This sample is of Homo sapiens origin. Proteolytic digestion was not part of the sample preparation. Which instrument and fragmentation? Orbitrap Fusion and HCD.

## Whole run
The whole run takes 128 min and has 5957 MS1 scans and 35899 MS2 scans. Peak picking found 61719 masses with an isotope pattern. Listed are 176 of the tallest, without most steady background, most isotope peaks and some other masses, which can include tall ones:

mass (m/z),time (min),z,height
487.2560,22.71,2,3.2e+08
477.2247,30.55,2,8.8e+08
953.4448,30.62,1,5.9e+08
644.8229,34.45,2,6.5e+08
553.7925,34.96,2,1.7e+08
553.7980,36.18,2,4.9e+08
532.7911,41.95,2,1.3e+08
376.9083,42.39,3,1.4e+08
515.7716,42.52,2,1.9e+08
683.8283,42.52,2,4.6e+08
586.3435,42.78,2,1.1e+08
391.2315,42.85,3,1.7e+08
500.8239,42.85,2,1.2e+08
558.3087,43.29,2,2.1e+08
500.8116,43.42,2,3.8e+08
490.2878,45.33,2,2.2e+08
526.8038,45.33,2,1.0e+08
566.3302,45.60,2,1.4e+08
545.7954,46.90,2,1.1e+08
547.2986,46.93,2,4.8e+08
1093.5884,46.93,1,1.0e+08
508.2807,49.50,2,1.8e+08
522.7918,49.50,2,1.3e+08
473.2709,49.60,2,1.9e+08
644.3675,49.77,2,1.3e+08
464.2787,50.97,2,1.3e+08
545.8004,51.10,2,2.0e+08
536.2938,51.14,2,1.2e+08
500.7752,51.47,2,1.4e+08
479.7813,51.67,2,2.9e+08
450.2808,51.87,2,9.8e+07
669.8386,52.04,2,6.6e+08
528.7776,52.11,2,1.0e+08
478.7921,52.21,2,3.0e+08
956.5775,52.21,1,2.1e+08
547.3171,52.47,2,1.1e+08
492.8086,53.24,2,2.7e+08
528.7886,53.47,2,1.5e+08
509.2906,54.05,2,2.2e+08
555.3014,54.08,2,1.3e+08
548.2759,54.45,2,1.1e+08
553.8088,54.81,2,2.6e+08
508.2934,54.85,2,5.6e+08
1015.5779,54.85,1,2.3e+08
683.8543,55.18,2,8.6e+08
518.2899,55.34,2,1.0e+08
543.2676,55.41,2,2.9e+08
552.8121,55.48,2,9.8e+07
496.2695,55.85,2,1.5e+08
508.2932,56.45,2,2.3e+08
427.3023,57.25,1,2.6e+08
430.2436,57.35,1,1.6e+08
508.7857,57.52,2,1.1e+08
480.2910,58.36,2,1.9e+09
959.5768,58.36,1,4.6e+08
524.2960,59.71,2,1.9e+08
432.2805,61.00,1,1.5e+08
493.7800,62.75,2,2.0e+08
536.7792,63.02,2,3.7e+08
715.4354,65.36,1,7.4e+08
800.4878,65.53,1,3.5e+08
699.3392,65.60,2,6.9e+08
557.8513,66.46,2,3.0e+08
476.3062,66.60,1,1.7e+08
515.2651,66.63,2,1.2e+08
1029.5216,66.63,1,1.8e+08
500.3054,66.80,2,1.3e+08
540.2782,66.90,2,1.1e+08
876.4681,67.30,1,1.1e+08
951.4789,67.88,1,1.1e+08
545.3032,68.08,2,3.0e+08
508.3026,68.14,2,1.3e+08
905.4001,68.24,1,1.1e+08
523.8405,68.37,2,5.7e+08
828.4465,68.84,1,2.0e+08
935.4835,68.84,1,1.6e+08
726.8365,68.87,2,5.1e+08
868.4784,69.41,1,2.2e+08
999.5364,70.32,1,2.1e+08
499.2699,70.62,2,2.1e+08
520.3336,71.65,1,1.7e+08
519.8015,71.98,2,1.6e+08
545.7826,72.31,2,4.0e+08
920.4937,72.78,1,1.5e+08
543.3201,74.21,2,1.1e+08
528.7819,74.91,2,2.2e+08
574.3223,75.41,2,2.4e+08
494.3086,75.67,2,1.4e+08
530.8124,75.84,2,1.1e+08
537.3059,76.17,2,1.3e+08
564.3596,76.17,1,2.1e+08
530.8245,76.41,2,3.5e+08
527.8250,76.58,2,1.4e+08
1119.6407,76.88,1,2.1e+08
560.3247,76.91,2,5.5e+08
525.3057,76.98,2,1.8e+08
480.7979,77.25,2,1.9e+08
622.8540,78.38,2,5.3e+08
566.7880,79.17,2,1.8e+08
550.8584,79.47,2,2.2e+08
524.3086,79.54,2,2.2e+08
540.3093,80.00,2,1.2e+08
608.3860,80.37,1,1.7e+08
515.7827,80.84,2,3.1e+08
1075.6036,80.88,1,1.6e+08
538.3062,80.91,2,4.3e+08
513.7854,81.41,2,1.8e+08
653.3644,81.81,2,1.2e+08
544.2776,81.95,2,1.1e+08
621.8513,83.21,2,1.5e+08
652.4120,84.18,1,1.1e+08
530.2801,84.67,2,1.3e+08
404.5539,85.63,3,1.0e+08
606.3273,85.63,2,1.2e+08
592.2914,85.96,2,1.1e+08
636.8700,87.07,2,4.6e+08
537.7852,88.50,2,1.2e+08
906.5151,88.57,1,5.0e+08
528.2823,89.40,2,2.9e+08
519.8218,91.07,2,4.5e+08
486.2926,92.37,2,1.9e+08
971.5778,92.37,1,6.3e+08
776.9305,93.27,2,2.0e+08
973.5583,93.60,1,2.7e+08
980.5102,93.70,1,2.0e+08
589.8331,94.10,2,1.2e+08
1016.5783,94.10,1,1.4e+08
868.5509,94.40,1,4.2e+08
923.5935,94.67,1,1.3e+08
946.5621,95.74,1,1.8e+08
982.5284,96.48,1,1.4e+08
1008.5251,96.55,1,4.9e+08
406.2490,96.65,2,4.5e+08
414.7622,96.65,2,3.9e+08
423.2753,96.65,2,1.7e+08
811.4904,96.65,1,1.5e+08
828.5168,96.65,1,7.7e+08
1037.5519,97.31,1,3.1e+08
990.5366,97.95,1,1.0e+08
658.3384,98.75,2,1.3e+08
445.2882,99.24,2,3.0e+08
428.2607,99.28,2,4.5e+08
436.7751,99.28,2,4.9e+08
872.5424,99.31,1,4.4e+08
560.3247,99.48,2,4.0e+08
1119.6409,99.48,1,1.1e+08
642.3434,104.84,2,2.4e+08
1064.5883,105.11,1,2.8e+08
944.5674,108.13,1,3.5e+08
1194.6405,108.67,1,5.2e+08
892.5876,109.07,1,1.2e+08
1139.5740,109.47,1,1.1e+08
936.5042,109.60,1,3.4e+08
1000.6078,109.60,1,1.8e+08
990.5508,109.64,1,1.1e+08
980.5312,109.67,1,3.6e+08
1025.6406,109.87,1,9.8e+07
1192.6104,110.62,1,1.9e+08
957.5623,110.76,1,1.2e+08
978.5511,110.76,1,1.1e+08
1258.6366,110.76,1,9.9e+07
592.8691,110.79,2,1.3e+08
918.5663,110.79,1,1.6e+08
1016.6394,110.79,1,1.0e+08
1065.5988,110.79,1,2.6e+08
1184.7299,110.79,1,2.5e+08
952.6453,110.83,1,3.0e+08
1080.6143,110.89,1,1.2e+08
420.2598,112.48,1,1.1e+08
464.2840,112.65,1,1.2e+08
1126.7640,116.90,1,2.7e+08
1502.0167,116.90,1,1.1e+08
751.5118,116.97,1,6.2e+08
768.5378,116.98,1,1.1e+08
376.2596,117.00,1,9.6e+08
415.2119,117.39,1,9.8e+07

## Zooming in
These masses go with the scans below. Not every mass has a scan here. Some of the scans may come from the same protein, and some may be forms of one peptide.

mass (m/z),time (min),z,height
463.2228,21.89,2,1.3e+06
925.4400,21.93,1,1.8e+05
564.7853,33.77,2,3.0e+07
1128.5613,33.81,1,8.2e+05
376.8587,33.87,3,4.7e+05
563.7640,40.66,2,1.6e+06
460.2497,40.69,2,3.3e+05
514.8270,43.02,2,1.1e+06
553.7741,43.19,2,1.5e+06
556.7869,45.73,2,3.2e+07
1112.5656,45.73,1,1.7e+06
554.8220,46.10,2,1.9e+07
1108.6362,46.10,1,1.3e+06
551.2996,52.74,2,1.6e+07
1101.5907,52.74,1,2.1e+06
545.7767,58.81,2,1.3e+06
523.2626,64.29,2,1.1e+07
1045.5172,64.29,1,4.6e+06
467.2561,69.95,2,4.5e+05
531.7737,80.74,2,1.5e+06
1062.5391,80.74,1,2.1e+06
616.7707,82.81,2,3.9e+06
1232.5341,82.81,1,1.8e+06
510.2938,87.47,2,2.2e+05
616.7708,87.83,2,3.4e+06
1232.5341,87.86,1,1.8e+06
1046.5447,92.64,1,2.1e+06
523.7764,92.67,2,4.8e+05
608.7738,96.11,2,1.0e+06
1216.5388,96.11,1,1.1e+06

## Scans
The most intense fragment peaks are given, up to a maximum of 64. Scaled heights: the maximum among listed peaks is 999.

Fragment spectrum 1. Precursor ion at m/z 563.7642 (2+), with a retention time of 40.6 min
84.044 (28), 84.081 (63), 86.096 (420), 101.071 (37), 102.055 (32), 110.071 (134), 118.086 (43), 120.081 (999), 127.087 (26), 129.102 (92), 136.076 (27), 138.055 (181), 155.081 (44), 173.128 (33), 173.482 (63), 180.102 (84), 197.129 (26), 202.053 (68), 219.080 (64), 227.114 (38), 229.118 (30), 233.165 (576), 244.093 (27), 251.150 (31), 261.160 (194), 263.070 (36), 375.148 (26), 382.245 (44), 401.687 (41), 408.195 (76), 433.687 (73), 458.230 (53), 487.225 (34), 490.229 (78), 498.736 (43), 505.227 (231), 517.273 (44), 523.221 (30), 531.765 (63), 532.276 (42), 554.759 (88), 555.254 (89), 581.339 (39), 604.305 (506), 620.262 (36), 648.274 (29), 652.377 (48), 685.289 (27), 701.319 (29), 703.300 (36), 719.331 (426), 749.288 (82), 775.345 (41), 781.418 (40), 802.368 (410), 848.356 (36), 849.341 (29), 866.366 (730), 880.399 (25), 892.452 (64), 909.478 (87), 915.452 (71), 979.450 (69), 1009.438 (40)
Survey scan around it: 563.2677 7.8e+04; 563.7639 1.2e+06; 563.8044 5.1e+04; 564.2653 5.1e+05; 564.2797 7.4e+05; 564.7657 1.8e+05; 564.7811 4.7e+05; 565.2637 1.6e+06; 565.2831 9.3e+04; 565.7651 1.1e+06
Best match: FLM[+15.9949]DSRNEV (0.99)
Peak assignments:
- E-H2O immonium, 84.04
- L/I immonium, 86.10
- E immonium, 102.06
- y1, 118.09
- F immonium, 120.08
- y2-H2O, 229.12
- a2, 233.17
- NE internal, 244.09
- b2, 261.16
- M[+15.9949]D internal, 263.07
- y7-CH4SO^2, 401.69
- b3, 408.20
- y7^2, 433.69
- y8-CH4SO^2, 458.23
- SRNE internal, 487.23
- y8^2, 490.23
- b8^2, 505.23
- y4, 517.27
- b4, 523.22
- precursor-CH4SO^2, 531.77
- precursor-H2O^2, 554.76
- precursor-NH3^2, 555.25
- y5, 604.31
- y6-H2O, 701.32
- y6, 719.33
- y7-CH4SO, 802.37
- y7-H2O, 848.36
- y7-NH3, 849.34
- y7, 866.37
- b7, 880.40
- y8-CH4SO, 915.45
- y8, 979.45
- b8, 1009.44
Likely interfering peptide: AM[+15.9949]QEAAQHLL (2+, m/z 564.28): b2 219.08, y3 382.25, y5 581.34, y6 652.38, y7 781.42, y8 909.48

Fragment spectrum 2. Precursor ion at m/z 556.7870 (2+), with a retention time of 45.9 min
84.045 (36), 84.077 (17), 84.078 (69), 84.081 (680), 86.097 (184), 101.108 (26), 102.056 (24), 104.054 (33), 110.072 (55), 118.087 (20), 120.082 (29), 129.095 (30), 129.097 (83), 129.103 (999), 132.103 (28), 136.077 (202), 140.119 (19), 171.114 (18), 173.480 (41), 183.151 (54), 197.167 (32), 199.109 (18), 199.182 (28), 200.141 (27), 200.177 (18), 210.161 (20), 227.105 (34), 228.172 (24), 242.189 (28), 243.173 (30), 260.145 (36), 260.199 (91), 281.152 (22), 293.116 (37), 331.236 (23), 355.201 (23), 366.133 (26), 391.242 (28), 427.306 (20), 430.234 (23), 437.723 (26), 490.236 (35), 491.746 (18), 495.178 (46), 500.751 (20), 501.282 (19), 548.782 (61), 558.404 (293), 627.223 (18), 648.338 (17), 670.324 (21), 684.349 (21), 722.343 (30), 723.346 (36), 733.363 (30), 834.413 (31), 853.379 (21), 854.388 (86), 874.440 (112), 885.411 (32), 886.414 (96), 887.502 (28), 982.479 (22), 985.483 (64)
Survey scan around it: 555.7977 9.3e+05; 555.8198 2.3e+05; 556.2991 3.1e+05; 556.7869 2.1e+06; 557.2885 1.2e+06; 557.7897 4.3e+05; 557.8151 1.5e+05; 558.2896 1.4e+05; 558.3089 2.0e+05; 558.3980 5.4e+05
Best match: KVSDYEMKL (0.99)
Peak assignments:
- E-H2O immonium, 84.05
- K-NH3 immonium, 84.08
- L/I immonium, 86.10
- a1, 101.11
- E immonium, 102.06
- M immonium, 104.05
- y1, 132.10
- Y immonium, 136.08
- a2, 200.18
- b2-H2O, 210.16
- b2, 228.17
- y2-H2O, 242.19
- y2-NH3, 243.17
- y2, 260.20
- y3, 391.24
- b4, 430.23
- b6, 722.34
- b7, 853.38
- y7, 885.41

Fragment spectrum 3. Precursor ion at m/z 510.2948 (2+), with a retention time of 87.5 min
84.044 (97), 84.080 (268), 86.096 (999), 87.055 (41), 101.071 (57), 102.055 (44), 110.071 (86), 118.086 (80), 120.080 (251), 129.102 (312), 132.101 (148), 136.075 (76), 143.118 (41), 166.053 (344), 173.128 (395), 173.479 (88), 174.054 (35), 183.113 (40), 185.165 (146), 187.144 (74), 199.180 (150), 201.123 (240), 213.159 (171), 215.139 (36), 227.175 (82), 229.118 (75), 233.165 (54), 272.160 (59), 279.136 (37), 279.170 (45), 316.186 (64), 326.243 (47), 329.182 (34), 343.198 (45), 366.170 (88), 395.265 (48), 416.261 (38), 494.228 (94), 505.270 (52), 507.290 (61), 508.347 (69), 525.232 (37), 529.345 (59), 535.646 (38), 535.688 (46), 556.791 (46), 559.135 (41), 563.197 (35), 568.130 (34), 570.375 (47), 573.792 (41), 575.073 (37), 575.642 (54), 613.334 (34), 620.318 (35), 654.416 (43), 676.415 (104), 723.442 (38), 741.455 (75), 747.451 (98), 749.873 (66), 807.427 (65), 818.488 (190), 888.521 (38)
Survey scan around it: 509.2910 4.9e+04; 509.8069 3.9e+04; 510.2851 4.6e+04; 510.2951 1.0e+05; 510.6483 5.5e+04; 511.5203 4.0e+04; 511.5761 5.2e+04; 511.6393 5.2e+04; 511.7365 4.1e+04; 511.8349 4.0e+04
Best match: VLISIQSLM[+15.9949] (0.99)
Peak assignments:
- Q-NH3 immonium, 84.04
- L/I immonium, 86.10
- Q immonium, 101.07
- y1-CH4SO, 102.06
- y1, 166.05
- a2, 185.17
- b2, 213.16
- y2-CH4SO, 215.14
- y2, 279.14
- b3, 326.24
- SIQ internal, 329.18
- y3, 366.17
- b4-H2O, 395.27
- y4, 494.23
- b5-H2O, 508.35
- b6, 654.42
- b7-H2O, 723.44
- b7, 741.46
- y7, 807.43

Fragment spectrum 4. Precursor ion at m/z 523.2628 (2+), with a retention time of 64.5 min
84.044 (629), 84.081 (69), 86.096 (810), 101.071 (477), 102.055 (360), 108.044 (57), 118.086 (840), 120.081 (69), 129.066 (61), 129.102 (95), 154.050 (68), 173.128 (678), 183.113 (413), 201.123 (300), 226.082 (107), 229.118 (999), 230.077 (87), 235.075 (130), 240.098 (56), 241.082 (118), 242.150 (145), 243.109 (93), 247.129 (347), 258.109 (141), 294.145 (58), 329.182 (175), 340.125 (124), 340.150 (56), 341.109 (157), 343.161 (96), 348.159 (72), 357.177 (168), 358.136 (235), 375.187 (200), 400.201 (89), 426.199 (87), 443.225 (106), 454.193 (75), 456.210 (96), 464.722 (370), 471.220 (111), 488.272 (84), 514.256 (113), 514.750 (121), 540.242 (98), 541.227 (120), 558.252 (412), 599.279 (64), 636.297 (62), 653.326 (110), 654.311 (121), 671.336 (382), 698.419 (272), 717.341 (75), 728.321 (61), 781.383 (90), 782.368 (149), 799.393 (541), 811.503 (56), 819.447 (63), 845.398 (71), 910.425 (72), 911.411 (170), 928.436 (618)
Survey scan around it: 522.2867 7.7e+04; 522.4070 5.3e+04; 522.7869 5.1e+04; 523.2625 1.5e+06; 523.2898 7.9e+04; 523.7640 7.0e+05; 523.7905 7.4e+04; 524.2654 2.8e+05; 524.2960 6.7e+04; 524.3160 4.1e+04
Best match: SLQNDLQEV (0.99)
Peak assignments:
- E-H2O immonium, 84.04
- L/I immonium, 86.10
- Q immonium, 101.07
- E immonium, 102.06
- y1, 118.09
- a2, 173.13
- b2-H2O, 183.11
- b2, 201.12
- y2-H2O, 229.12
- ND internal, 230.08
- QE-H2O internal, 240.10
- LQ internal, 242.15
- QN internal, 243.11
- y2, 247.13
- QE internal, 258.11
- b3, 329.18
- NDL internal, 343.16
- y3-H2O, 357.18
- QND internal, 358.14
- y3, 375.19
- b4-NH3, 426.20
- b4, 443.23
- LQND internal, 471.22
- y4, 488.27
- precursor-H2O^2, 514.26
- precursor-NH3^2, 514.75
- b5-H2O, 540.24
- b5-NH3, 541.23
- b5, 558.25
- b6-H2O, 653.33
- b6-NH3, 654.31
- b6, 671.34
- y6, 717.34
- b7-H2O, 781.38
- b7-NH3, 782.37
- b7, 799.39
- y7, 845.40
- b8-H2O, 910.43
- b8-NH3, 911.41
- b8, 928.44

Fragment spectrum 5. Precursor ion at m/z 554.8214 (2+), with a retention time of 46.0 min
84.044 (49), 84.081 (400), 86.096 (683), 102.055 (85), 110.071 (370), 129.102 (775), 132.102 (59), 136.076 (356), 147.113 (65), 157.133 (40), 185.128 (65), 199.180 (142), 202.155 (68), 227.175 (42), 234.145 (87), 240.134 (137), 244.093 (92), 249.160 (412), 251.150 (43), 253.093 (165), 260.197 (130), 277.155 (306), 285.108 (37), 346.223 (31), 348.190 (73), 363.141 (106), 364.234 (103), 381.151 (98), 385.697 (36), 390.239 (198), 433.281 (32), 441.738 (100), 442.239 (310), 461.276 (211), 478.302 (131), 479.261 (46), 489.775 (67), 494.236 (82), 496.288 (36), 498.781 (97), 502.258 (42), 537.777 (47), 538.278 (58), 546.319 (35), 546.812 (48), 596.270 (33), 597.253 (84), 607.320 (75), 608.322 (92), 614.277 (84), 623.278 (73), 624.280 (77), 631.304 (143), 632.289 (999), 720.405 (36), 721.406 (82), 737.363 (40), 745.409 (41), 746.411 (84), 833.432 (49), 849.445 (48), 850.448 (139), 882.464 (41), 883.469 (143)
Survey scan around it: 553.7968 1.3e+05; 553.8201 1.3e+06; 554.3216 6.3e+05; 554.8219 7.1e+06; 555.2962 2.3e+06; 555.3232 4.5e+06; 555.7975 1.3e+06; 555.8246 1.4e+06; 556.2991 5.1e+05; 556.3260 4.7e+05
Best match: LLHDQIEKL (0.99)
Peak assignments:
- E-H2O immonium, 84.04
- K-NH3 immonium, 84.08
- L/I immonium, 86.10
- E immonium, 102.06
- H immonium, 110.07
- y1, 132.10
- a2, 199.18
- b2, 227.18
- b4^2, 240.13
- y2, 260.20
- b3-H2O, 346.22
- b3, 364.23
- HDQ internal, 381.15
- y7^2, 441.74
- b4, 479.26
- LHDQ internal, 494.24
- b5, 607.32
- b6, 720.41
- y6, 745.41
- b7, 849.45
- y7, 882.46

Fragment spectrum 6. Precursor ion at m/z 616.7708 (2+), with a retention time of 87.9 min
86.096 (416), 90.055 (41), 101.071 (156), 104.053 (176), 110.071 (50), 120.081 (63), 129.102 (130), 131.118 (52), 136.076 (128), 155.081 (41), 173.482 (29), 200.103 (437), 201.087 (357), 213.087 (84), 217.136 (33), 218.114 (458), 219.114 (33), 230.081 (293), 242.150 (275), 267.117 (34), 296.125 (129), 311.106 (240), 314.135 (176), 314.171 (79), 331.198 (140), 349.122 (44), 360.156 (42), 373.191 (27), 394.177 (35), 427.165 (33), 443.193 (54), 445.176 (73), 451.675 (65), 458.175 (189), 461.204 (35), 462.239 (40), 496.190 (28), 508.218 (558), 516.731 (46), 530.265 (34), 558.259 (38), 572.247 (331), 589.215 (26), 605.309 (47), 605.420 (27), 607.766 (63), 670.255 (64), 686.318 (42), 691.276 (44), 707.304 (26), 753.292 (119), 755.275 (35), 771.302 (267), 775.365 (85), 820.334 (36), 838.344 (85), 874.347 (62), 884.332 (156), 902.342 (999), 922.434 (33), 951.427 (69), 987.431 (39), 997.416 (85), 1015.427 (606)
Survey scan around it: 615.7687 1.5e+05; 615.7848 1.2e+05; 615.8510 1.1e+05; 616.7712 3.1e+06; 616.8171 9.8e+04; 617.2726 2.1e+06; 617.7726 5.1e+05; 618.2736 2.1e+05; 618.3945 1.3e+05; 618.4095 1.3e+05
Best match: YM[+15.9949]FPDTMLQA (0.99)
Peak assignments:
- L/I immonium, 86.10
- y1, 90.06
- Q immonium, 101.07
- M immonium, 104.05
- F immonium, 120.08
- Y immonium, 136.08
- y2-H2O, 200.10
- y2-NH3, 201.09
- PD internal, 213.09
- y2, 218.11
- LQ internal, 242.15
- PDT-H2O internal, 296.13
- b2, 311.11
- PDT internal, 314.14
- y3-NH3, 314.17
- y3, 331.20
- FPD internal, 360.16
- MLQ internal, 373.19
- b3-CH4SO, 394.18
- PDTM internal, 445.18
- b3, 458.18
- FPDT internal, 461.20
- y4, 462.24
- PDTML internal, 558.26
- precursor-H2O^2, 607.77
- b5, 670.26
- PDTMLQ internal, 686.32
- b6-CH4SO, 707.30
- b6-H2O, 753.29
- b6, 771.30
- y7, 775.37
- b7-CH4SO, 838.34
- a7, 874.35
- b7-H2O, 884.33
- b7, 902.34
- y8, 922.43
- b8-CH4SO, 951.43
- a8, 987.43
- b8-H2O, 997.42
- b8, 1015.43

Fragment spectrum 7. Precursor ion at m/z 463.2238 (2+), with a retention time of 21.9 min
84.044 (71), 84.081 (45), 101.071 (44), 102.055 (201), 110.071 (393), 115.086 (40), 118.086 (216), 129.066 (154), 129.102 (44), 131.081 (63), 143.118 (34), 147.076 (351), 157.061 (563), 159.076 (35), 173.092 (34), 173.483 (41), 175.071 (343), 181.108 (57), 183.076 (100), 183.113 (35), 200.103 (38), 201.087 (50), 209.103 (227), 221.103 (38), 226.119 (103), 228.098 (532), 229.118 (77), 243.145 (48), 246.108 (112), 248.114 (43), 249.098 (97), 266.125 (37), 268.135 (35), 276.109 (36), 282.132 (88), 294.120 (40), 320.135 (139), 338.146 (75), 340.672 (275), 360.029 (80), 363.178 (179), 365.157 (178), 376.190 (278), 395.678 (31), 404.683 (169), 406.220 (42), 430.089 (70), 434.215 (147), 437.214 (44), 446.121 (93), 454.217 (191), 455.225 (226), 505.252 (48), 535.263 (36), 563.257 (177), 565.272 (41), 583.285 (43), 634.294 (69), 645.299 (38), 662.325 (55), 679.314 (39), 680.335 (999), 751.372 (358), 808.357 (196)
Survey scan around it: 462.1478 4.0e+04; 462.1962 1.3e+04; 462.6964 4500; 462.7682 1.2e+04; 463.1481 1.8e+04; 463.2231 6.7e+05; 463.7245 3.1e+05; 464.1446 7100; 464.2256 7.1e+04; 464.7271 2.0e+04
Best match: SSAPQHAEV (0.99)
Peak assignments:
- E-H2O immonium, 84.04
- Q immonium, 101.07
- E immonium, 102.06
- H immonium, 110.07
- y1, 118.09
- SA-CO internal, 131.08
- a2, 147.08
- b2-H2O, 157.06
- SA internal, 159.08
- AE-CO internal, 173.09
- b2, 175.07
- HA-CO internal, 181.11
- AE-H2O internal, 183.08
- AE internal, 201.09
- HA internal, 209.10
- PQ internal, 226.12
- b3-H2O, 228.10
- y2-H2O, 229.12
- b3, 246.11
- QH internal, 266.13
- HAE-H2O internal, 320.14
- HAE internal, 338.15
- y6^2, 340.67
- PQH internal, 363.18
- y7^2, 376.19
- b8-H2O^2, 395.68
- b8^2, 404.68
- APQH internal, 434.22
- y4-H2O, 437.21
- precursor-H2O^2, 454.22
- y4, 455.23
- PQHAE internal, 563.26
- y5-H2O, 565.27
- y5, 583.29
- y6-H2O, 662.33
- b7, 679.31
- y6, 680.34
- y7, 751.37
- b8, 808.36

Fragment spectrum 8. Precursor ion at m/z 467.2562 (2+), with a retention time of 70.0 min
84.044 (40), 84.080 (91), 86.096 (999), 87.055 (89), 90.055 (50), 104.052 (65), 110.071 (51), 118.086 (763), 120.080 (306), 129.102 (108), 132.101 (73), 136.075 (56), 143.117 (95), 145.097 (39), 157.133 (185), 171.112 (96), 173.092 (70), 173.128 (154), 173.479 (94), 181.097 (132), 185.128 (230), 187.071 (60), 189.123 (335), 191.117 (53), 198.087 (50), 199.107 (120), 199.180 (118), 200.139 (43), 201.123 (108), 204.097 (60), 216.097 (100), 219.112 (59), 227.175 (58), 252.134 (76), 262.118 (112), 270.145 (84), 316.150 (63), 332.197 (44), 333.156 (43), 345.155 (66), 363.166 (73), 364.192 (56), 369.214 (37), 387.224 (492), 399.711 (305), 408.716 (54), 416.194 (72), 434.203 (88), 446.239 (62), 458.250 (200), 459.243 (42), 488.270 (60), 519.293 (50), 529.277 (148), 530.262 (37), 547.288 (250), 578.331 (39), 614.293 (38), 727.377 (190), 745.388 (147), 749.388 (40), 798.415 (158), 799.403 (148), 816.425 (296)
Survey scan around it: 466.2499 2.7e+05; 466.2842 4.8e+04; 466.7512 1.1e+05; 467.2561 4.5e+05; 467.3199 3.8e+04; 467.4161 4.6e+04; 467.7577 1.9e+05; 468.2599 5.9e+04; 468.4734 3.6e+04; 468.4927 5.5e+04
Best match: IAFNTPTAV (0.99)
Peak assignments:
- L/I immonium, 86.10
- N immonium, 87.06
- y1, 118.09
- F immonium, 120.08
- TA-CO internal, 145.10
- a2, 157.13
- y2-H2O, 171.11
- TA internal, 173.09
- TP-H2O internal, 181.10
- b2, 185.13
- y2, 189.12
- AF-CO internal, 191.12
- NT-H2O internal, 198.09
- TP internal, 199.11
- NT internal, 216.10
- AF internal, 219.11
- PTA-H2O internal, 252.13
- FN internal, 262.12
- PTA internal, 270.15
- b3, 332.20
- AFN internal, 333.16
- FNT-H2O internal, 345.16
- FNT internal, 363.17
- y4-H2O, 369.21
- y4, 387.22
- AFNT internal, 434.20
- b4, 446.24
- precursor-H2O^2, 458.25
- y5, 488.27
- a5, 519.29
- b5-H2O, 529.28
- b5-NH3, 530.26
- b5, 547.29
- b7-H2O, 727.38
- b7, 745.39
- y7, 749.39
- b8-H2O, 798.42
- b8-NH3, 799.40
- b8, 816.43

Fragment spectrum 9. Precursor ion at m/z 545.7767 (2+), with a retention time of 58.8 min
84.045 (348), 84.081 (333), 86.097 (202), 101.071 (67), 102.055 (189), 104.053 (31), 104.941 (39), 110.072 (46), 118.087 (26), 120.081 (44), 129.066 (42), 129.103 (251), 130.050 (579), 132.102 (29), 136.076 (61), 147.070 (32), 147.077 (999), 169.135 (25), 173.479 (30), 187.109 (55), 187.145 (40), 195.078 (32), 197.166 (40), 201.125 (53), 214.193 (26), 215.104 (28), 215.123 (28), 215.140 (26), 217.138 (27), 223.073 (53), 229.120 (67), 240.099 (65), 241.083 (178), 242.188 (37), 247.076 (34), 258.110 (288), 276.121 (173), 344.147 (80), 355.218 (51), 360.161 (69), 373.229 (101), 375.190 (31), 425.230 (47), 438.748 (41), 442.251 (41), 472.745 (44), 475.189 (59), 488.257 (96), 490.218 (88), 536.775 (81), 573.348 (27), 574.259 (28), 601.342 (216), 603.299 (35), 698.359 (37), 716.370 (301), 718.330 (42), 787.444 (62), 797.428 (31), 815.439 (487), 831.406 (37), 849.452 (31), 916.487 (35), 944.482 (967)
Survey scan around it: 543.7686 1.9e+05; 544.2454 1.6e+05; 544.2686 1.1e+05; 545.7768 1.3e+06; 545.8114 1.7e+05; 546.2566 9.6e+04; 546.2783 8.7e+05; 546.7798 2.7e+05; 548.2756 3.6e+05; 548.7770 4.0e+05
Best match: KLMDLDVEQ (0.99)
Peak assignments:
- E-H2O immonium, 84.05
- K-NH3 immonium, 84.08
- L/I immonium, 86.10
- Q immonium, 101.07
- E immonium, 102.06
- M immonium, 104.05
- y1-H2O, 129.07
- y1-NH3, 130.05
- y1, 147.08
- DV-CO internal, 187.11
- DL-CO internal, 201.13
- a2, 214.19
- DV internal, 215.10
- DL internal, 229.12
- b2, 242.19
- MD internal, 247.08
- y2-H2O, 258.11
- y2, 276.12
- DLD internal, 344.15
- b3-H2O, 355.22
- LMD internal, 360.16
- b3, 373.23
- y3, 375.19
- b8^2, 472.75
- MDLD internal, 475.19
- b4, 488.26
- y4, 490.22
- precursor-H2O^2, 536.78
- a5, 573.35
- b5, 601.34
- y5, 603.30
- b6-H2O, 698.36
- b6, 716.37
- y6, 718.33
- a7, 787.44
- b7-H2O, 797.43
- b7, 815.44
- a8, 916.49
- b8, 944.48

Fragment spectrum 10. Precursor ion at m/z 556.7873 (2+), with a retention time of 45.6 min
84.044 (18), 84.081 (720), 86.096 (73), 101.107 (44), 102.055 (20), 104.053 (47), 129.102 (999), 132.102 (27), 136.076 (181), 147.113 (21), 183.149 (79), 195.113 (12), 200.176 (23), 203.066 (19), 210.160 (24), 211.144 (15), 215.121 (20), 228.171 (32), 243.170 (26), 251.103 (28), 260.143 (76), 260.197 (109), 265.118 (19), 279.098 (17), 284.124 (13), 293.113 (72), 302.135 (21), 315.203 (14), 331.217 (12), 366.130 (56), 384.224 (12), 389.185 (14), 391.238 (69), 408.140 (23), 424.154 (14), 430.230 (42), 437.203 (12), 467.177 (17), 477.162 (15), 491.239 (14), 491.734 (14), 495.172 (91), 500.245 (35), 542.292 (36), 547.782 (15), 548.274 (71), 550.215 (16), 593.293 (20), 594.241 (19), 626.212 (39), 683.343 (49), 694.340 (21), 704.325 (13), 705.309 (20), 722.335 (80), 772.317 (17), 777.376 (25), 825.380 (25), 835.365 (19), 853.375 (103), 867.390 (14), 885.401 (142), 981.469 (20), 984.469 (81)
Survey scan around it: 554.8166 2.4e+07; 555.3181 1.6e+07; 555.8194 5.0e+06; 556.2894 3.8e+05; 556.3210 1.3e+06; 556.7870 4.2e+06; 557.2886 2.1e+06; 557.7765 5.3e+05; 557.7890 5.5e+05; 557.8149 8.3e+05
Same precursor as scan 2 and at about the same time. Recurring here: scan 2's b2, b4, b6, b7, y1, y2, y3 and y7.
Best match: KVSDYEMKL (0.99)
Peak assignments:
- E-H2O immonium, 84.04
- K-NH3 immonium, 84.08
- L/I immonium, 86.10
- a1, 101.11
- E immonium, 102.06
- M immonium, 104.05
- y1, 132.10
- Y immonium, 136.08
- a2, 200.18
- b2-H2O, 210.16
- b2-NH3, 211.14
- b2, 228.17
- y2-NH3, 243.17
- y2, 260.20
- VSD-H2O internal, 284.12
- VSD internal, 302.14
- b3, 315.20
- SDY internal, 366.13
- EMK internal, 389.19
- y3, 391.24
- DYE internal, 408.14
- YEM internal, 424.15
- b4, 430.23
- b8^2, 491.24
- SDYE internal, 495.17
- precursor-H2O^2, 547.78
- precursor-NH3^2, 548.27
- b5, 593.29
- y5, 683.34
- a6, 694.34
- b6-H2O, 704.33
- b6-NH3, 705.31
- b6, 722.34
- a7, 825.38
- b7-H2O, 835.37
- b7, 853.38
- y7-H2O, 867.39
- y7, 885.40
- b8, 981.47
- y8, 984.47

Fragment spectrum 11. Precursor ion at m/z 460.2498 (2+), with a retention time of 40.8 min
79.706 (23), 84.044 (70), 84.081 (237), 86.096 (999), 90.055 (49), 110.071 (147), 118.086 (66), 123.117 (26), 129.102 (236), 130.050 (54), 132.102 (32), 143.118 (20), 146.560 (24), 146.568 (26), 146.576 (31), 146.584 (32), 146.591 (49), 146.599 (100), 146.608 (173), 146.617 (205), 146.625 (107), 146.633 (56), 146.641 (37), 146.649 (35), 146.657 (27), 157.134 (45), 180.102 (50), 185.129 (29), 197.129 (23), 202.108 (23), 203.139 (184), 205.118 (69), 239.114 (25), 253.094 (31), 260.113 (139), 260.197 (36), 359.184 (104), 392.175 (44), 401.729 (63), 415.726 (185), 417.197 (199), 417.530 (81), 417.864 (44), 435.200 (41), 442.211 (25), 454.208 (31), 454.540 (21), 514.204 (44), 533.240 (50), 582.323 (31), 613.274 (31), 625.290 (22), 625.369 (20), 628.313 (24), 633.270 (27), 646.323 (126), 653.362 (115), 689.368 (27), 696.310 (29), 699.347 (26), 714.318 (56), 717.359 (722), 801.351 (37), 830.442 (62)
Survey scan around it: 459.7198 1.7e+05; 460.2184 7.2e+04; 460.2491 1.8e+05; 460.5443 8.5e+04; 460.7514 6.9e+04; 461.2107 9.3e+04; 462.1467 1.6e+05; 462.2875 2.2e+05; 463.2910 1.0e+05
Best match: KM[+15.9949]AEGLALA (0.99)
Peak assignments:
- E-H2O immonium, 84.04
- K-NH3 immonium, 84.08
- L/I immonium, 86.10
- y1, 90.06
- y2-H2O, 185.13
- y2, 203.14
- b7^2, 359.18
- b8^2, 415.73
- b5, 533.24
- b6-CH4SO, 582.32
- b6-H2O, 628.31
- b6, 646.32
- b7-CH4SO, 653.36
- a7, 689.37
- b7-H2O, 699.35
- b7, 717.36
- b8, 830.44

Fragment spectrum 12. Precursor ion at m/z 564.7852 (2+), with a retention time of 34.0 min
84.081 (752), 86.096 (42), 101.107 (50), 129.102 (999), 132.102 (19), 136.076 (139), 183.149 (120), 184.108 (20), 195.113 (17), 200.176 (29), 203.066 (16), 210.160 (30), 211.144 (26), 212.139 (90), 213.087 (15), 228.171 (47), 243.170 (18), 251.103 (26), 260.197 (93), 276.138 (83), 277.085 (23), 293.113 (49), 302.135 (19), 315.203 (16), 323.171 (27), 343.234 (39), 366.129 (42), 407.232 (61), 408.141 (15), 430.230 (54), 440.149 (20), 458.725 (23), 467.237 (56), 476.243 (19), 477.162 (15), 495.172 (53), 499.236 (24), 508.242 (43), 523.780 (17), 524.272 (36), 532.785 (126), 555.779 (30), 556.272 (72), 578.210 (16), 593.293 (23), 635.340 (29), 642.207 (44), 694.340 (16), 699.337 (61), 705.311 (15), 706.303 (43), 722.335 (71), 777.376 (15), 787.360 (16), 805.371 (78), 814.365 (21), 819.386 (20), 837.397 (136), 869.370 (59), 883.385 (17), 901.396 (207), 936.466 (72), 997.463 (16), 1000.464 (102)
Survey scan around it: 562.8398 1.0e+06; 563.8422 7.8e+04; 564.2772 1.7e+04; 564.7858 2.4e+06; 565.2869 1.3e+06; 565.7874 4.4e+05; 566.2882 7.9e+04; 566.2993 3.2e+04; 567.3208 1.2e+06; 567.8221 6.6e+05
Compared with scan 10, this peptide measures about 16.00 Da heavier. Recurring here: scan 10's b2, b3, b4, b5, b6, y1 and y2. Shifted by that mass, divided by the ion's charge: that scan's b7 to 869.37, b8 to 997.46, b8^2 to 499.24, y3 to 407.23, y5 to 699.34.
Best match: KVSDYEM[+15.9949]KL (0.99)
Peak assignments:
- K-NH3 immonium, 84.08
- L/I immonium, 86.10
- a1, 101.11
- y1, 132.10
- Y immonium, 136.08
- a2, 200.18
- b2-H2O, 210.16
- b2-NH3, 211.14
- b2, 228.17
- y2-NH3, 243.17
- y2, 260.20
- VSD internal, 302.14
- b3, 315.20
- y3-CH4SO, 343.23
- SDY internal, 366.13
- y3, 407.23
- DYE internal, 408.14
- b4, 430.23
- YEM[+15.9949] internal, 440.15
- SDYE internal, 495.17
- b8^2, 499.24
- precursor-CH4SO^2, 532.79
- precursor-H2O^2, 555.78
- precursor-NH3^2, 556.27
- b5, 593.29
- y5-CH4SO, 635.34
- a6, 694.34
- y5, 699.34
- b6-NH3, 705.31
- b6, 722.34
- b7-CH4SO, 805.37
- y6, 814.37
- y7-CH4SO, 837.40
- b7, 869.37
- y7-H2O, 883.39
- y7, 901.40
- y8-CH4SO, 936.47
- b8, 997.46
- y8, 1000.46

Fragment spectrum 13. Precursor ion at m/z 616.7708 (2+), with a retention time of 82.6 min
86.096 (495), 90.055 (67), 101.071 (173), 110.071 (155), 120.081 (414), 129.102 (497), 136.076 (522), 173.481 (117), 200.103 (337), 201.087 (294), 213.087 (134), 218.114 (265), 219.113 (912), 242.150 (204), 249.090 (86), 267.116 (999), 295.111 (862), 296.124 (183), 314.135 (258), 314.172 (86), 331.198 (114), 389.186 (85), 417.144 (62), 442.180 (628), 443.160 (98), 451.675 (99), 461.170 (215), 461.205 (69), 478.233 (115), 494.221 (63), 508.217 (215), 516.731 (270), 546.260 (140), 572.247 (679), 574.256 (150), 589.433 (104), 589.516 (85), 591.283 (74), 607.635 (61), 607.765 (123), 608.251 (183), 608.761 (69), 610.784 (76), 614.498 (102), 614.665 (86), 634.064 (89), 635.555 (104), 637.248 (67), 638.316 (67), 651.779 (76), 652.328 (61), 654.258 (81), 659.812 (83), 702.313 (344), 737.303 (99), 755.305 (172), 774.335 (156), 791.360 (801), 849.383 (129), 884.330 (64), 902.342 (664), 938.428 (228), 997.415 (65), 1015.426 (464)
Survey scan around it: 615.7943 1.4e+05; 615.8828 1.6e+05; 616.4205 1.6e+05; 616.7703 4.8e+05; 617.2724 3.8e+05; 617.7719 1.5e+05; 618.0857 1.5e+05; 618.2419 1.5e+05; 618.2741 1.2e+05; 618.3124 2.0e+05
The same precursor as scan 6, but 5 min earlier. A modification may sit on another residue here, which would move the fragments between the two sites. The peaks in common include scan 6's b7, b8, y1, y2 and y3.
Best match: YMFPDTM[+15.9949]LQA (0.99)
Peak assignments:
- L/I immonium, 86.10
- y1, 90.06
- Q immonium, 101.07
- F immonium, 120.08
- Y immonium, 136.08
- y2-H2O, 200.10
- y2-NH3, 201.09
- PD internal, 213.09
- y2, 218.11
- LQ internal, 242.15
- TM[+15.9949] internal, 249.09
- a2, 267.12
- b2, 295.11
- PDT-H2O internal, 296.12
- PDT internal, 314.14
- y3-NH3, 314.17
- y3, 331.20
- M[+15.9949]LQ internal, 389.19
- b3, 442.18
- PDTM[+15.9949] internal, 461.17
- y4-NH3, 461.21
- y4, 478.23
- PDTM[+15.9949]L internal, 574.26
- precursor-H2O^2, 607.77
- precursor-NH3^2, 608.25
- b5, 654.26
- PDTM[+15.9949]LQ internal, 702.31
- b6-H2O, 737.30
- b6, 755.31
- y7-NH3, 774.34
- y7, 791.36
- b7-H2O, 884.33
- b7, 902.34
- y8, 938.43
- b8-H2O, 997.42
- b8, 1015.43

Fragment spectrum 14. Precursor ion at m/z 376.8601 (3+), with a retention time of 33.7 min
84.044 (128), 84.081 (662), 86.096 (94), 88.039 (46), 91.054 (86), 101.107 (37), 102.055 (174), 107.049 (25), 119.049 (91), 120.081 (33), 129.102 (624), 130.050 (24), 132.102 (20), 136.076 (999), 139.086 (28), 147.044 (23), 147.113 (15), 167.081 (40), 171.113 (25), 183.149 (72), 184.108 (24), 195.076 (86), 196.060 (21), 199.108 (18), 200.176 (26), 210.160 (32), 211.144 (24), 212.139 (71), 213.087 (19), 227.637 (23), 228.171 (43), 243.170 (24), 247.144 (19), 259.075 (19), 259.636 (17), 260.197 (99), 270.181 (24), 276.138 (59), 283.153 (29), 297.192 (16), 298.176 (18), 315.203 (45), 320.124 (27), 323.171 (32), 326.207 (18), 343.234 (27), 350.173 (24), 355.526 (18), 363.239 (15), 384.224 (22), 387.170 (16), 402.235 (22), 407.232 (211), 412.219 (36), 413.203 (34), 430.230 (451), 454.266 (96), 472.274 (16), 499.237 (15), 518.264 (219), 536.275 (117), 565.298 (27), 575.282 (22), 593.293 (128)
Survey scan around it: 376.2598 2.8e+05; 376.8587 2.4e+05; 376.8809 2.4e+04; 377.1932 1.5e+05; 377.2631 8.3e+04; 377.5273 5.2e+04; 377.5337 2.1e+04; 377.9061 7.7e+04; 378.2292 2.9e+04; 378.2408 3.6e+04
Same neutral mass as scan 12, at another charge and at about the same time. Recurring here: that scan's b2, b3, b4, b5, b8^2, y1, y2 and y3.
Best match: KVSDYEM[+15.9949]KL (0.99)
Peak assignments:
- E-H2O immonium, 84.04
- K-NH3 immonium, 84.08
- L/I immonium, 86.10
- D immonium, 88.04
- a1, 101.11
- E immonium, 102.06
- y1, 132.10
- Y immonium, 136.08
- a2, 200.18
- b2-H2O, 210.16
- b2-NH3, 211.14
- b2, 228.17
- y2-NH3, 243.17
- y4-H2O^2, 259.64
- y2, 260.20
- M[+15.9949]K internal, 276.14
- b3-H2O, 297.19
- b3-NH3, 298.18
- b3, 315.20
- y3-CH4SO, 343.23
- y5^2, 350.17
- precursor-CH4SO^3, 355.53
- a4, 402.24
- y3, 407.23
- b4-H2O, 412.22
- b4-NH3, 413.20
- b4, 430.23
- y4-CH4SO, 472.27
- b8^2, 499.24
- y4-H2O, 518.26
- y4, 536.28
- a5, 565.30
- b5-H2O, 575.28
- b5, 593.29

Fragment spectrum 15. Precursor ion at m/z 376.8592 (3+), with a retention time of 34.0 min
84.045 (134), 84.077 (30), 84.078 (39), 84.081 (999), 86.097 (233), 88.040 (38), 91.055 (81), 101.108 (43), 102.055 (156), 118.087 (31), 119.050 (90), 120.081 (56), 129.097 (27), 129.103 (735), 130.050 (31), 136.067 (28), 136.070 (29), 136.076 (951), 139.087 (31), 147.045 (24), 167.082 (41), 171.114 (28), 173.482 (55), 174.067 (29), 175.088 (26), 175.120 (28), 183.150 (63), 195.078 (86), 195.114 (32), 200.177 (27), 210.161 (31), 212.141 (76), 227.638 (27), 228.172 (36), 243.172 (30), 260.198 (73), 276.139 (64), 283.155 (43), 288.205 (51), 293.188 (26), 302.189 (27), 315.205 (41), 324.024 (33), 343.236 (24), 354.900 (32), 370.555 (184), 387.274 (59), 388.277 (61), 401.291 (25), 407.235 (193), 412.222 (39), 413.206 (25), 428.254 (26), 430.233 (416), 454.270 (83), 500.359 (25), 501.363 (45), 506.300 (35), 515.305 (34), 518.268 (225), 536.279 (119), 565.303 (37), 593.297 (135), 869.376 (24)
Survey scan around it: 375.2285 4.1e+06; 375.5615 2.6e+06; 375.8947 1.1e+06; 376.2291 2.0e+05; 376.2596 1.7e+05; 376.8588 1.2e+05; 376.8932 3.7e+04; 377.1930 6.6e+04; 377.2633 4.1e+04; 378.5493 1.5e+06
The same neutral mass as scan 12, at another charge and at about the same time. The peaks in common include that scan's b2, b3, b4, b5, b7, y2 and y3.
Best match: KVSDYEM[+15.9949]KL (0.99)
Peak assignments:
- E-H2O immonium, 84.05
- K-NH3 immonium, 84.08
- L/I immonium, 86.10
- D immonium, 88.04
- a1, 101.11
- E immonium, 102.06
- Y immonium, 136.08
- a2, 200.18
- b2-H2O, 210.16
- b2, 228.17
- y2-NH3, 243.17
- y2, 260.20
- b3, 315.21
- y3-CH4SO, 343.24
- y3, 407.24
- b4-H2O, 412.22
- b4-NH3, 413.21
- b4, 430.23
- y4-H2O, 518.27
- y4, 536.28
- a5, 565.30
- b5, 593.30
- b7, 869.38

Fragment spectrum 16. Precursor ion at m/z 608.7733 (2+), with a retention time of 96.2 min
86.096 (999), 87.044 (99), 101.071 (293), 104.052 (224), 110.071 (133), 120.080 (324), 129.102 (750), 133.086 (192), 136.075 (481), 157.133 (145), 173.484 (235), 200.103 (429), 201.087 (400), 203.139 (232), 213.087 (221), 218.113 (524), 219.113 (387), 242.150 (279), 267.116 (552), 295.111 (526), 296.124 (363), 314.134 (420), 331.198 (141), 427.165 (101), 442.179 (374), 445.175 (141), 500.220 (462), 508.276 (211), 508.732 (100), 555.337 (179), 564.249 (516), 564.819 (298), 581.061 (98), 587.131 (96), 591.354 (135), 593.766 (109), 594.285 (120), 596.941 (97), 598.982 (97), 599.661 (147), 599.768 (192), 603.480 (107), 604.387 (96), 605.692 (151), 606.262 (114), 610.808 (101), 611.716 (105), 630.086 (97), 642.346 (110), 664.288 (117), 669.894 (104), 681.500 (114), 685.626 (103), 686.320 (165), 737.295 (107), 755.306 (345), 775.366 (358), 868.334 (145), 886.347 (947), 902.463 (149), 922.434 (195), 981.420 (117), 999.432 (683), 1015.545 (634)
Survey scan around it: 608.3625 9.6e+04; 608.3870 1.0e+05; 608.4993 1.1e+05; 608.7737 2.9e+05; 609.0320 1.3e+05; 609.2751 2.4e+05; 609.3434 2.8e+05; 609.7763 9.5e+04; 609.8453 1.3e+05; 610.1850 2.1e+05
Compared with scan 6, the neutral mass is about 16.00 Da lighter. Recurring here: scan 6's y2, y3, y7 and y8. Moved by the same mass: that scan's b2 to 295.11, b3 to 442.18, b6 to 755.31, b7 to 886.35, b8 to 999.43.
Best match: YMFPDTMLQA (0.99)
Peak assignments:
- L/I immonium, 86.10
- Q immonium, 101.07
- M immonium, 104.05
- F immonium, 120.08
- Y immonium, 136.08
- y2-H2O, 200.10
- y2-NH3, 201.09
- PD internal, 213.09
- y2, 218.11
- LQ internal, 242.15
- a2, 267.12
- b2, 295.11
- PDT-H2O internal, 296.12
- PDT internal, 314.13
- y3, 331.20
- b3, 442.18
- PDTM internal, 445.18
- precursor-H2O^2, 599.77
- PDTMLQ internal, 686.32
- b6-H2O, 737.30
- b6, 755.31
- y7, 775.37
- b7-H2O, 868.33
- b7, 886.35
- y8, 922.43
- b8-H2O, 981.42
- b8, 999.43

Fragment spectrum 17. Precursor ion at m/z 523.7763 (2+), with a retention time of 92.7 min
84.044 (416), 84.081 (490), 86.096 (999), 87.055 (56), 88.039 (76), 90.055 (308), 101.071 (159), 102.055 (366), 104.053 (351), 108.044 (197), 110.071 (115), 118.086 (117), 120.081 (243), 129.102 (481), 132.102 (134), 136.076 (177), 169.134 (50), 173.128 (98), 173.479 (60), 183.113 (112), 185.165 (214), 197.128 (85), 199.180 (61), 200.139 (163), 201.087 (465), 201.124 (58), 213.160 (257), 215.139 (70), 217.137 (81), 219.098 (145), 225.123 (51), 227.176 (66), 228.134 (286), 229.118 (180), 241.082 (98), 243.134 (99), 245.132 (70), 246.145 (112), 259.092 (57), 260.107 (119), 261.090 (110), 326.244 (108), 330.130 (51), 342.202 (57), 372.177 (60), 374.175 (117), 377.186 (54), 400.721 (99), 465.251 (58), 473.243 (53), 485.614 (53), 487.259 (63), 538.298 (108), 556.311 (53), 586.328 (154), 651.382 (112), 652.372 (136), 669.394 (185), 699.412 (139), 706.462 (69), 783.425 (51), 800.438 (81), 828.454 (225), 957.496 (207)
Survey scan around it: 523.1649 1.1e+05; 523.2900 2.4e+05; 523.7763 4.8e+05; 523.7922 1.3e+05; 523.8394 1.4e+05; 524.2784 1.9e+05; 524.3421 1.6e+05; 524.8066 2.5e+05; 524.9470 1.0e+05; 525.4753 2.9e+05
Best match: VLLMELEEA (0.99)
Peak assignments:
- E-H2O immonium, 84.04
- L/I immonium, 86.10
- y1, 90.06
- E immonium, 102.06
- M immonium, 104.05
- a2, 185.17
- y2-H2O, 201.09
- b2, 213.16
- y2, 219.10
- b3, 326.24
- y3-H2O, 330.13
- ELE internal, 372.18
- LME internal, 374.18
- LLME internal, 487.26
- b5, 586.33
- b6, 699.41
- b7, 828.45
- b8, 957.50
Likely interfering peptide: QLSINIMQV (2+, m/z 523.29): y1 118.09, y2 246.15, y3 377.19, b5 556.31, b6 669.39, b7 800.44

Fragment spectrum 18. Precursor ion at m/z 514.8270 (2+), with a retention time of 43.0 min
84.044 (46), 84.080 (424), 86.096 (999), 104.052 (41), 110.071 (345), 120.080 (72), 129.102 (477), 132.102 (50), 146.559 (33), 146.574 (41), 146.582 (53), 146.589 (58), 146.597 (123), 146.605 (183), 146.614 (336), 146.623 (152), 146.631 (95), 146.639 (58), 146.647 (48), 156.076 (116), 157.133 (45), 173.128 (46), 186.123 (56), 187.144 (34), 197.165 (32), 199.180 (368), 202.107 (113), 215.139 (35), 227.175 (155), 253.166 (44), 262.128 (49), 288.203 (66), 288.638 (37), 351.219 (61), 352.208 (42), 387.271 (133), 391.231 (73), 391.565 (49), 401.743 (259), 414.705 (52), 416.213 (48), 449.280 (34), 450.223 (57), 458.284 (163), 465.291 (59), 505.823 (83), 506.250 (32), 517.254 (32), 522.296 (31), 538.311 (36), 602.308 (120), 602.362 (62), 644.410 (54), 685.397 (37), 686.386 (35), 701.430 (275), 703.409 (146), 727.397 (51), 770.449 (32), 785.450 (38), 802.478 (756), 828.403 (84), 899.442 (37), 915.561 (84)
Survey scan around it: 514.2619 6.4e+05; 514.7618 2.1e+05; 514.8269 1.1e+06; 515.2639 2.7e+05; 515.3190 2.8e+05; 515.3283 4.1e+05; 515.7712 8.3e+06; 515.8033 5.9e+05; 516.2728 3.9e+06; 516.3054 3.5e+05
Best match: ILTGKELRV (0.95)
Peak assignments:
- E-H2O immonium, 84.04
- K-NH3 immonium, 84.08
- L/I immonium, 86.10
- GK internal, 186.12
- LT-CO internal, 187.14
- a2, 199.18
- LT internal, 215.14
- b2, 227.18
- y6^2, 351.22
- y3, 387.27
- y7^2, 401.74
- TGKE internal, 416.21
- y8-H2O^2, 449.28
- y8^2, 458.28
- precursor-H2O^2, 505.82
- y5, 644.41
- y6, 701.43
- y7-NH3, 785.45
- y7, 802.48
- y8, 915.56

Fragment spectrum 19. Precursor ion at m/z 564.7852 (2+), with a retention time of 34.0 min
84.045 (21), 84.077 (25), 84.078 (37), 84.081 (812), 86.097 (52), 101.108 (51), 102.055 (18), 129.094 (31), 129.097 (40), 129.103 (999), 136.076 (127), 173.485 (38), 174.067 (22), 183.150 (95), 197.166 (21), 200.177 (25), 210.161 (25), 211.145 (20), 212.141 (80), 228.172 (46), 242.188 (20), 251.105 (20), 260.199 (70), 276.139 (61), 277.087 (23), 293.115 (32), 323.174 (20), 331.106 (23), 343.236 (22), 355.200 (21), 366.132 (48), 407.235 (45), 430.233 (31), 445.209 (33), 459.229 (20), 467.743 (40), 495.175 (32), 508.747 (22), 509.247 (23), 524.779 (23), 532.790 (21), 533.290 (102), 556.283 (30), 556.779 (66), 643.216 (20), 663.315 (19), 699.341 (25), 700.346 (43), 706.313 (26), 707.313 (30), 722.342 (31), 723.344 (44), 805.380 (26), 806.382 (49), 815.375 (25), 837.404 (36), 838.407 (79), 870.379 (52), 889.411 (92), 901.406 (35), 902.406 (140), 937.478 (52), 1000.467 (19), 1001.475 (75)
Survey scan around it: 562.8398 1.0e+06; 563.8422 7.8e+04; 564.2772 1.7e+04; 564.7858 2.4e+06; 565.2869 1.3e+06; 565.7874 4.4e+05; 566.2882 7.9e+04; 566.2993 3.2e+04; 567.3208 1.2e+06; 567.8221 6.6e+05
Same precursor as scan 12 and at about the same time. Recurring here: that scan's b2, b4, b6, y2, y3, y5, y7 and y8.
Best match: KVSDYEM[+15.9949]KL (0.90)
Peak assignments:
- E-H2O immonium, 84.05
- K-NH3 immonium, 84.08
- L/I immonium, 86.10
- a1, 101.11
- E immonium, 102.06
- Y immonium, 136.08
- a2, 200.18
- b2-H2O, 210.16
- b2-NH3, 211.15
- b2, 228.17
- y2-H2O, 242.19
- y2, 260.20
- y3-CH4SO, 343.24
- y3, 407.24
- b4, 430.23
- precursor-CH4SO^2, 532.79
- y5, 699.34
- b6, 722.34
- b7-CH4SO, 805.38
- y7-CH4SO, 837.40
- y7, 901.41
- y8, 1000.47

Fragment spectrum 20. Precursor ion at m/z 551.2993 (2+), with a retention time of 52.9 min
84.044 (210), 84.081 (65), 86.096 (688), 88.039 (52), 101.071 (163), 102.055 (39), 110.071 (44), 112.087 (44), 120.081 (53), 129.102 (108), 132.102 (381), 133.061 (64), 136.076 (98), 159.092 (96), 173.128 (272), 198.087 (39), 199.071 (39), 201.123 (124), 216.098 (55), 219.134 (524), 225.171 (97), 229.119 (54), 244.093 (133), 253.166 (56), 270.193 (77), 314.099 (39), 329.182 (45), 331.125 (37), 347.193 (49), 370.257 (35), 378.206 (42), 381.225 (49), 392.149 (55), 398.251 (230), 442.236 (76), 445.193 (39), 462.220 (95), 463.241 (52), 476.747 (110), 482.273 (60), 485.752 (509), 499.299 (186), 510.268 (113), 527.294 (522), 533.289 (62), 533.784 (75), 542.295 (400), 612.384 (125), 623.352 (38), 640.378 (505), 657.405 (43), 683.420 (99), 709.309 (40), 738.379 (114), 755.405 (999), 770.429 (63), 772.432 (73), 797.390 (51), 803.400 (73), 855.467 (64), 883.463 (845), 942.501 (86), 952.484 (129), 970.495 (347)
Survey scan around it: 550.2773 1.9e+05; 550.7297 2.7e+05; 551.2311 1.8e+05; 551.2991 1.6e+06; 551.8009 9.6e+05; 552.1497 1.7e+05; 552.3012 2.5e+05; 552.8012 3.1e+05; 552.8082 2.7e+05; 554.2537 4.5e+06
Best match: RLQELDQSL (0.99)
Peak assignments:
- E-H2O immonium, 84.04
- L/I immonium, 86.10
- D immonium, 88.04
- Q immonium, 101.07
- E immonium, 102.06
- R-NH3 immonium, 112.09
- y1, 132.10
- QS-H2O internal, 198.09
- y2-H2O, 201.12
- QS internal, 216.10
- y2, 219.13
- LD internal, 229.12
- DQ internal, 244.09
- b2-NH3, 253.17
- b2, 270.19
- y3-H2O, 329.18
- DQS internal, 331.13
- y3, 347.19
- a3, 370.26
- b6^2, 378.21
- b3-NH3, 381.23
- b3, 398.25
- b7^2, 442.24
- y4-NH3, 445.19
- y4, 462.22
- b8-H2O^2, 476.75
- b8^2, 485.75
- a4, 499.30
- b4-NH3, 510.27
- b4, 527.29
- precursor-H2O^2, 542.30
- a5, 612.38
- b5-NH3, 623.35
- b5, 640.38
- b6-NH3, 738.38
- b6, 755.41
- a7, 855.47
- b7, 883.46
- a8, 942.50
- b8-H2O, 952.48
- b8, 970.50

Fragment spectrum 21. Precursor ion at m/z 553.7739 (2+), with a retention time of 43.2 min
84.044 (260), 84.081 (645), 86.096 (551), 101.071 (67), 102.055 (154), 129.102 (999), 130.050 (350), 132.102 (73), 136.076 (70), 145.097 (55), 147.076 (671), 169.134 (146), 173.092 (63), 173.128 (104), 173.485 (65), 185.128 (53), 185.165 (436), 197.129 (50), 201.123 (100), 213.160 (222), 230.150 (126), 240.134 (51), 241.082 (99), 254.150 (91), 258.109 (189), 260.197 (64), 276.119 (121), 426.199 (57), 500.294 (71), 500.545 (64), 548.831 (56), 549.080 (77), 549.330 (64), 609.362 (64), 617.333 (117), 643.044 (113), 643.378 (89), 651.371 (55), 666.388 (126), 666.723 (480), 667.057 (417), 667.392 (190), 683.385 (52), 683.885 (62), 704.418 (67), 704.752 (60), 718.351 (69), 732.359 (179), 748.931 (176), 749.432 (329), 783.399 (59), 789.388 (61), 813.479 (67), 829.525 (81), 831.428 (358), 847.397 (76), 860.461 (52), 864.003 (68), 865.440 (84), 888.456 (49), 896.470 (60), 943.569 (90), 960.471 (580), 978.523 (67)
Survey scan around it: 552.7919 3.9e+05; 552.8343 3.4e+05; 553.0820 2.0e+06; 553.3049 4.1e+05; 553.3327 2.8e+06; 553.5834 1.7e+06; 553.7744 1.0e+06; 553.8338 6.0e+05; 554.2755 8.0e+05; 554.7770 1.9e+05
Compared with scan 9, this peptide measures about 15.99 Da heavier. The peaks in common include scan 9's y1 and y2. Moved by the same mass: scan 9's b5 to 617.33, b6 to 732.36, b7 to 831.43, b8 to 960.47.
Best match: KLM[+15.9949]DLDVEQ (0.99)
Peak assignments:
- E-H2O immonium, 84.04
- K-NH3 immonium, 84.08
- L/I immonium, 86.10
- Q immonium, 101.07
- E immonium, 102.06
- y1-NH3, 130.05
- y1, 147.08
- y2-H2O, 258.11
- y2, 276.12
- b5, 617.33
- b6, 732.36
- b7, 831.43
- b8-CH4SO, 896.47
- b8, 960.47

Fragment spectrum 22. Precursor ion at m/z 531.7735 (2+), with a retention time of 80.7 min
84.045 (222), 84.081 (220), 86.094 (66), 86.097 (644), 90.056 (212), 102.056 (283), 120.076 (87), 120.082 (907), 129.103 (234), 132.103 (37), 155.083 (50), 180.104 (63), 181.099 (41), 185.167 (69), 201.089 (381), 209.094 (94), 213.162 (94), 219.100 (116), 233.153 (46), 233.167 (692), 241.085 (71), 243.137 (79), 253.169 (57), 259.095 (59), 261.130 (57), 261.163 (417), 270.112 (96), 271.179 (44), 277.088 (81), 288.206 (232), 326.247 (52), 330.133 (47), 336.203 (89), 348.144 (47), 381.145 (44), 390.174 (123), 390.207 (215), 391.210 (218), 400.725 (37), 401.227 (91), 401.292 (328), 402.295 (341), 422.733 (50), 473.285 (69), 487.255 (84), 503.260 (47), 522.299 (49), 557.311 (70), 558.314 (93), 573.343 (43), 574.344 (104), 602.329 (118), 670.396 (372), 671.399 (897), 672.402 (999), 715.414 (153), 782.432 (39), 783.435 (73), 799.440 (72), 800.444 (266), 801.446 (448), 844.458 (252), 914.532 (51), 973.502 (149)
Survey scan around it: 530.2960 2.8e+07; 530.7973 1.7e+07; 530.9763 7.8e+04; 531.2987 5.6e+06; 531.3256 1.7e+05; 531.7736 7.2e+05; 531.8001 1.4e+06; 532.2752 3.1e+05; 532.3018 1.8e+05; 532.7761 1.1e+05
Compared with scan 17, this peptide measures about 15.99 Da heavier. Shared peaks include that scan's b2, b3, y1 and y2. Shifted by that mass: that scan's b5 to 602.33, b6 to 715.41, b7 to 844.46, b8 to 973.50.
Best match: VLLM[+15.9949]ELEEA (0.99)
Peak assignments:
- E-H2O immonium, 84.05
- L/I immonium, 86.10
- y1, 90.06
- E immonium, 102.06
- a2, 185.17
- y2-H2O, 201.09
- b2, 213.16
- y2, 219.10
- b3, 326.25
- y3-H2O, 330.13
- y3, 348.14
- LM[+15.9949]E internal, 390.17
- b4, 473.29
- LLM[+15.9949]E internal, 503.26
- b5, 602.33
- b6, 715.41
- b7, 844.46
- b8, 973.50
Likely interfering peptide: FLEPGDLRL (2+, m/z 530.30): y1 132.10, b2 261.16, y2 288.21, b3 390.21, y3 401.29, y5 573.34, y6 670.40, y7 799.44

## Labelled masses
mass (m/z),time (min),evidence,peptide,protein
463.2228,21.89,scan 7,SSAPQHAEV,SPART
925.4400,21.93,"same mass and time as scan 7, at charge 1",SSAPQHAEV,SPART
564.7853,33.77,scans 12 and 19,KVSDYEM[+15.9949]KL,PCNA
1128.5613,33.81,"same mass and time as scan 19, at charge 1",KVSDYEM[+15.9949]KL,PCNA
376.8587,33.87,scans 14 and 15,KVSDYEM[+15.9949]KL,PCNA
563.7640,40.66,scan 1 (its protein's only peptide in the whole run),FLM[+15.9949]DSRNEV,IL1RAP (rests on one peptide)
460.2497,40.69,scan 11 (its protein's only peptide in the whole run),KM[+15.9949]AEGLALA,GOLGA1 (rests on one peptide)
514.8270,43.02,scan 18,ILTGKELRV,ITM2A
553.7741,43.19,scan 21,KLM[+15.9949]DLDVEQ,PCNA
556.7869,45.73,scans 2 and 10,KVSDYEMKL,PCNA
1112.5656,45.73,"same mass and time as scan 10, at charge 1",KVSDYEMKL,PCNA
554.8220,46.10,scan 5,LLHDQIEKL,TPR
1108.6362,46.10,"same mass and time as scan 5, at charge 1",LLHDQIEKL,TPR
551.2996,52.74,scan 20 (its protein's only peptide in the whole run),RLQELDQSL,AMBRA1 (rests on one peptide)
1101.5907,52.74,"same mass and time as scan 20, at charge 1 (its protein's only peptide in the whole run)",RLQELDQSL,AMBRA1 (rests on one peptide)
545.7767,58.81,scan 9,KLMDLDVEQ,PCNA
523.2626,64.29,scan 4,SLQNDLQEV,SPART
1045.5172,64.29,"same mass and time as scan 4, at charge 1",SLQNDLQEV,SPART
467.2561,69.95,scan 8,IAFNTPTAV,ITM2A
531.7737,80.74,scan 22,VLLM[+15.9949]ELEEA,TPR
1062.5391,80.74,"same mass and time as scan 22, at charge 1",VLLM[+15.9949]ELEEA,TPR
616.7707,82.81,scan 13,YMFPDTM[+15.9949]LQA,SPART
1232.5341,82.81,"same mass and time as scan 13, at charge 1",YMFPDTM[+15.9949]LQA,SPART
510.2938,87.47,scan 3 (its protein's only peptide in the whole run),VLISIQSLM[+15.9949],UBE2Z (rests on one peptide)
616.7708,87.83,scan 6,YM[+15.9949]FPDTMLQA,SPART
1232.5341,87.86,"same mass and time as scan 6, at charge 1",YM[+15.9949]FPDTMLQA,SPART
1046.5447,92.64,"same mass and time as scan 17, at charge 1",VLLMELEEA,TPR
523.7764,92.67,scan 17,VLLMELEEA,TPR
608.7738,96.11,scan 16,YMFPDTMLQA,SPART
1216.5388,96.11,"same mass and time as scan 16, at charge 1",YMFPDTMLQA,SPART

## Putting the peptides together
- Scans 2, 9, 10, 12, 14, 15, 19 and 21: 2 peptides of Proliferating cell nuclear antigen (PCNA, P12004). These scans cover residues 110-125 of its 261 residues.
- Scans 4, 6, 7, 13 and 16: 3 peptides of Spartin (SPART, Q8N0X7). These scans cover residues 102-110, 133-141 and 293-302 of its 666 residues.
- Scans 5, 17 and 22: 2 peptides of Nucleoprotein TPR (TPR, P12270). These scans cover residues 502-510 and 1158-1166 of its 2363 residues.
- Scans 8 and 18: 2 peptides of Integral membrane protein 2A (ITM2A, O43736). These scans cover residues 4-12 and 33-41 of its 263 residues.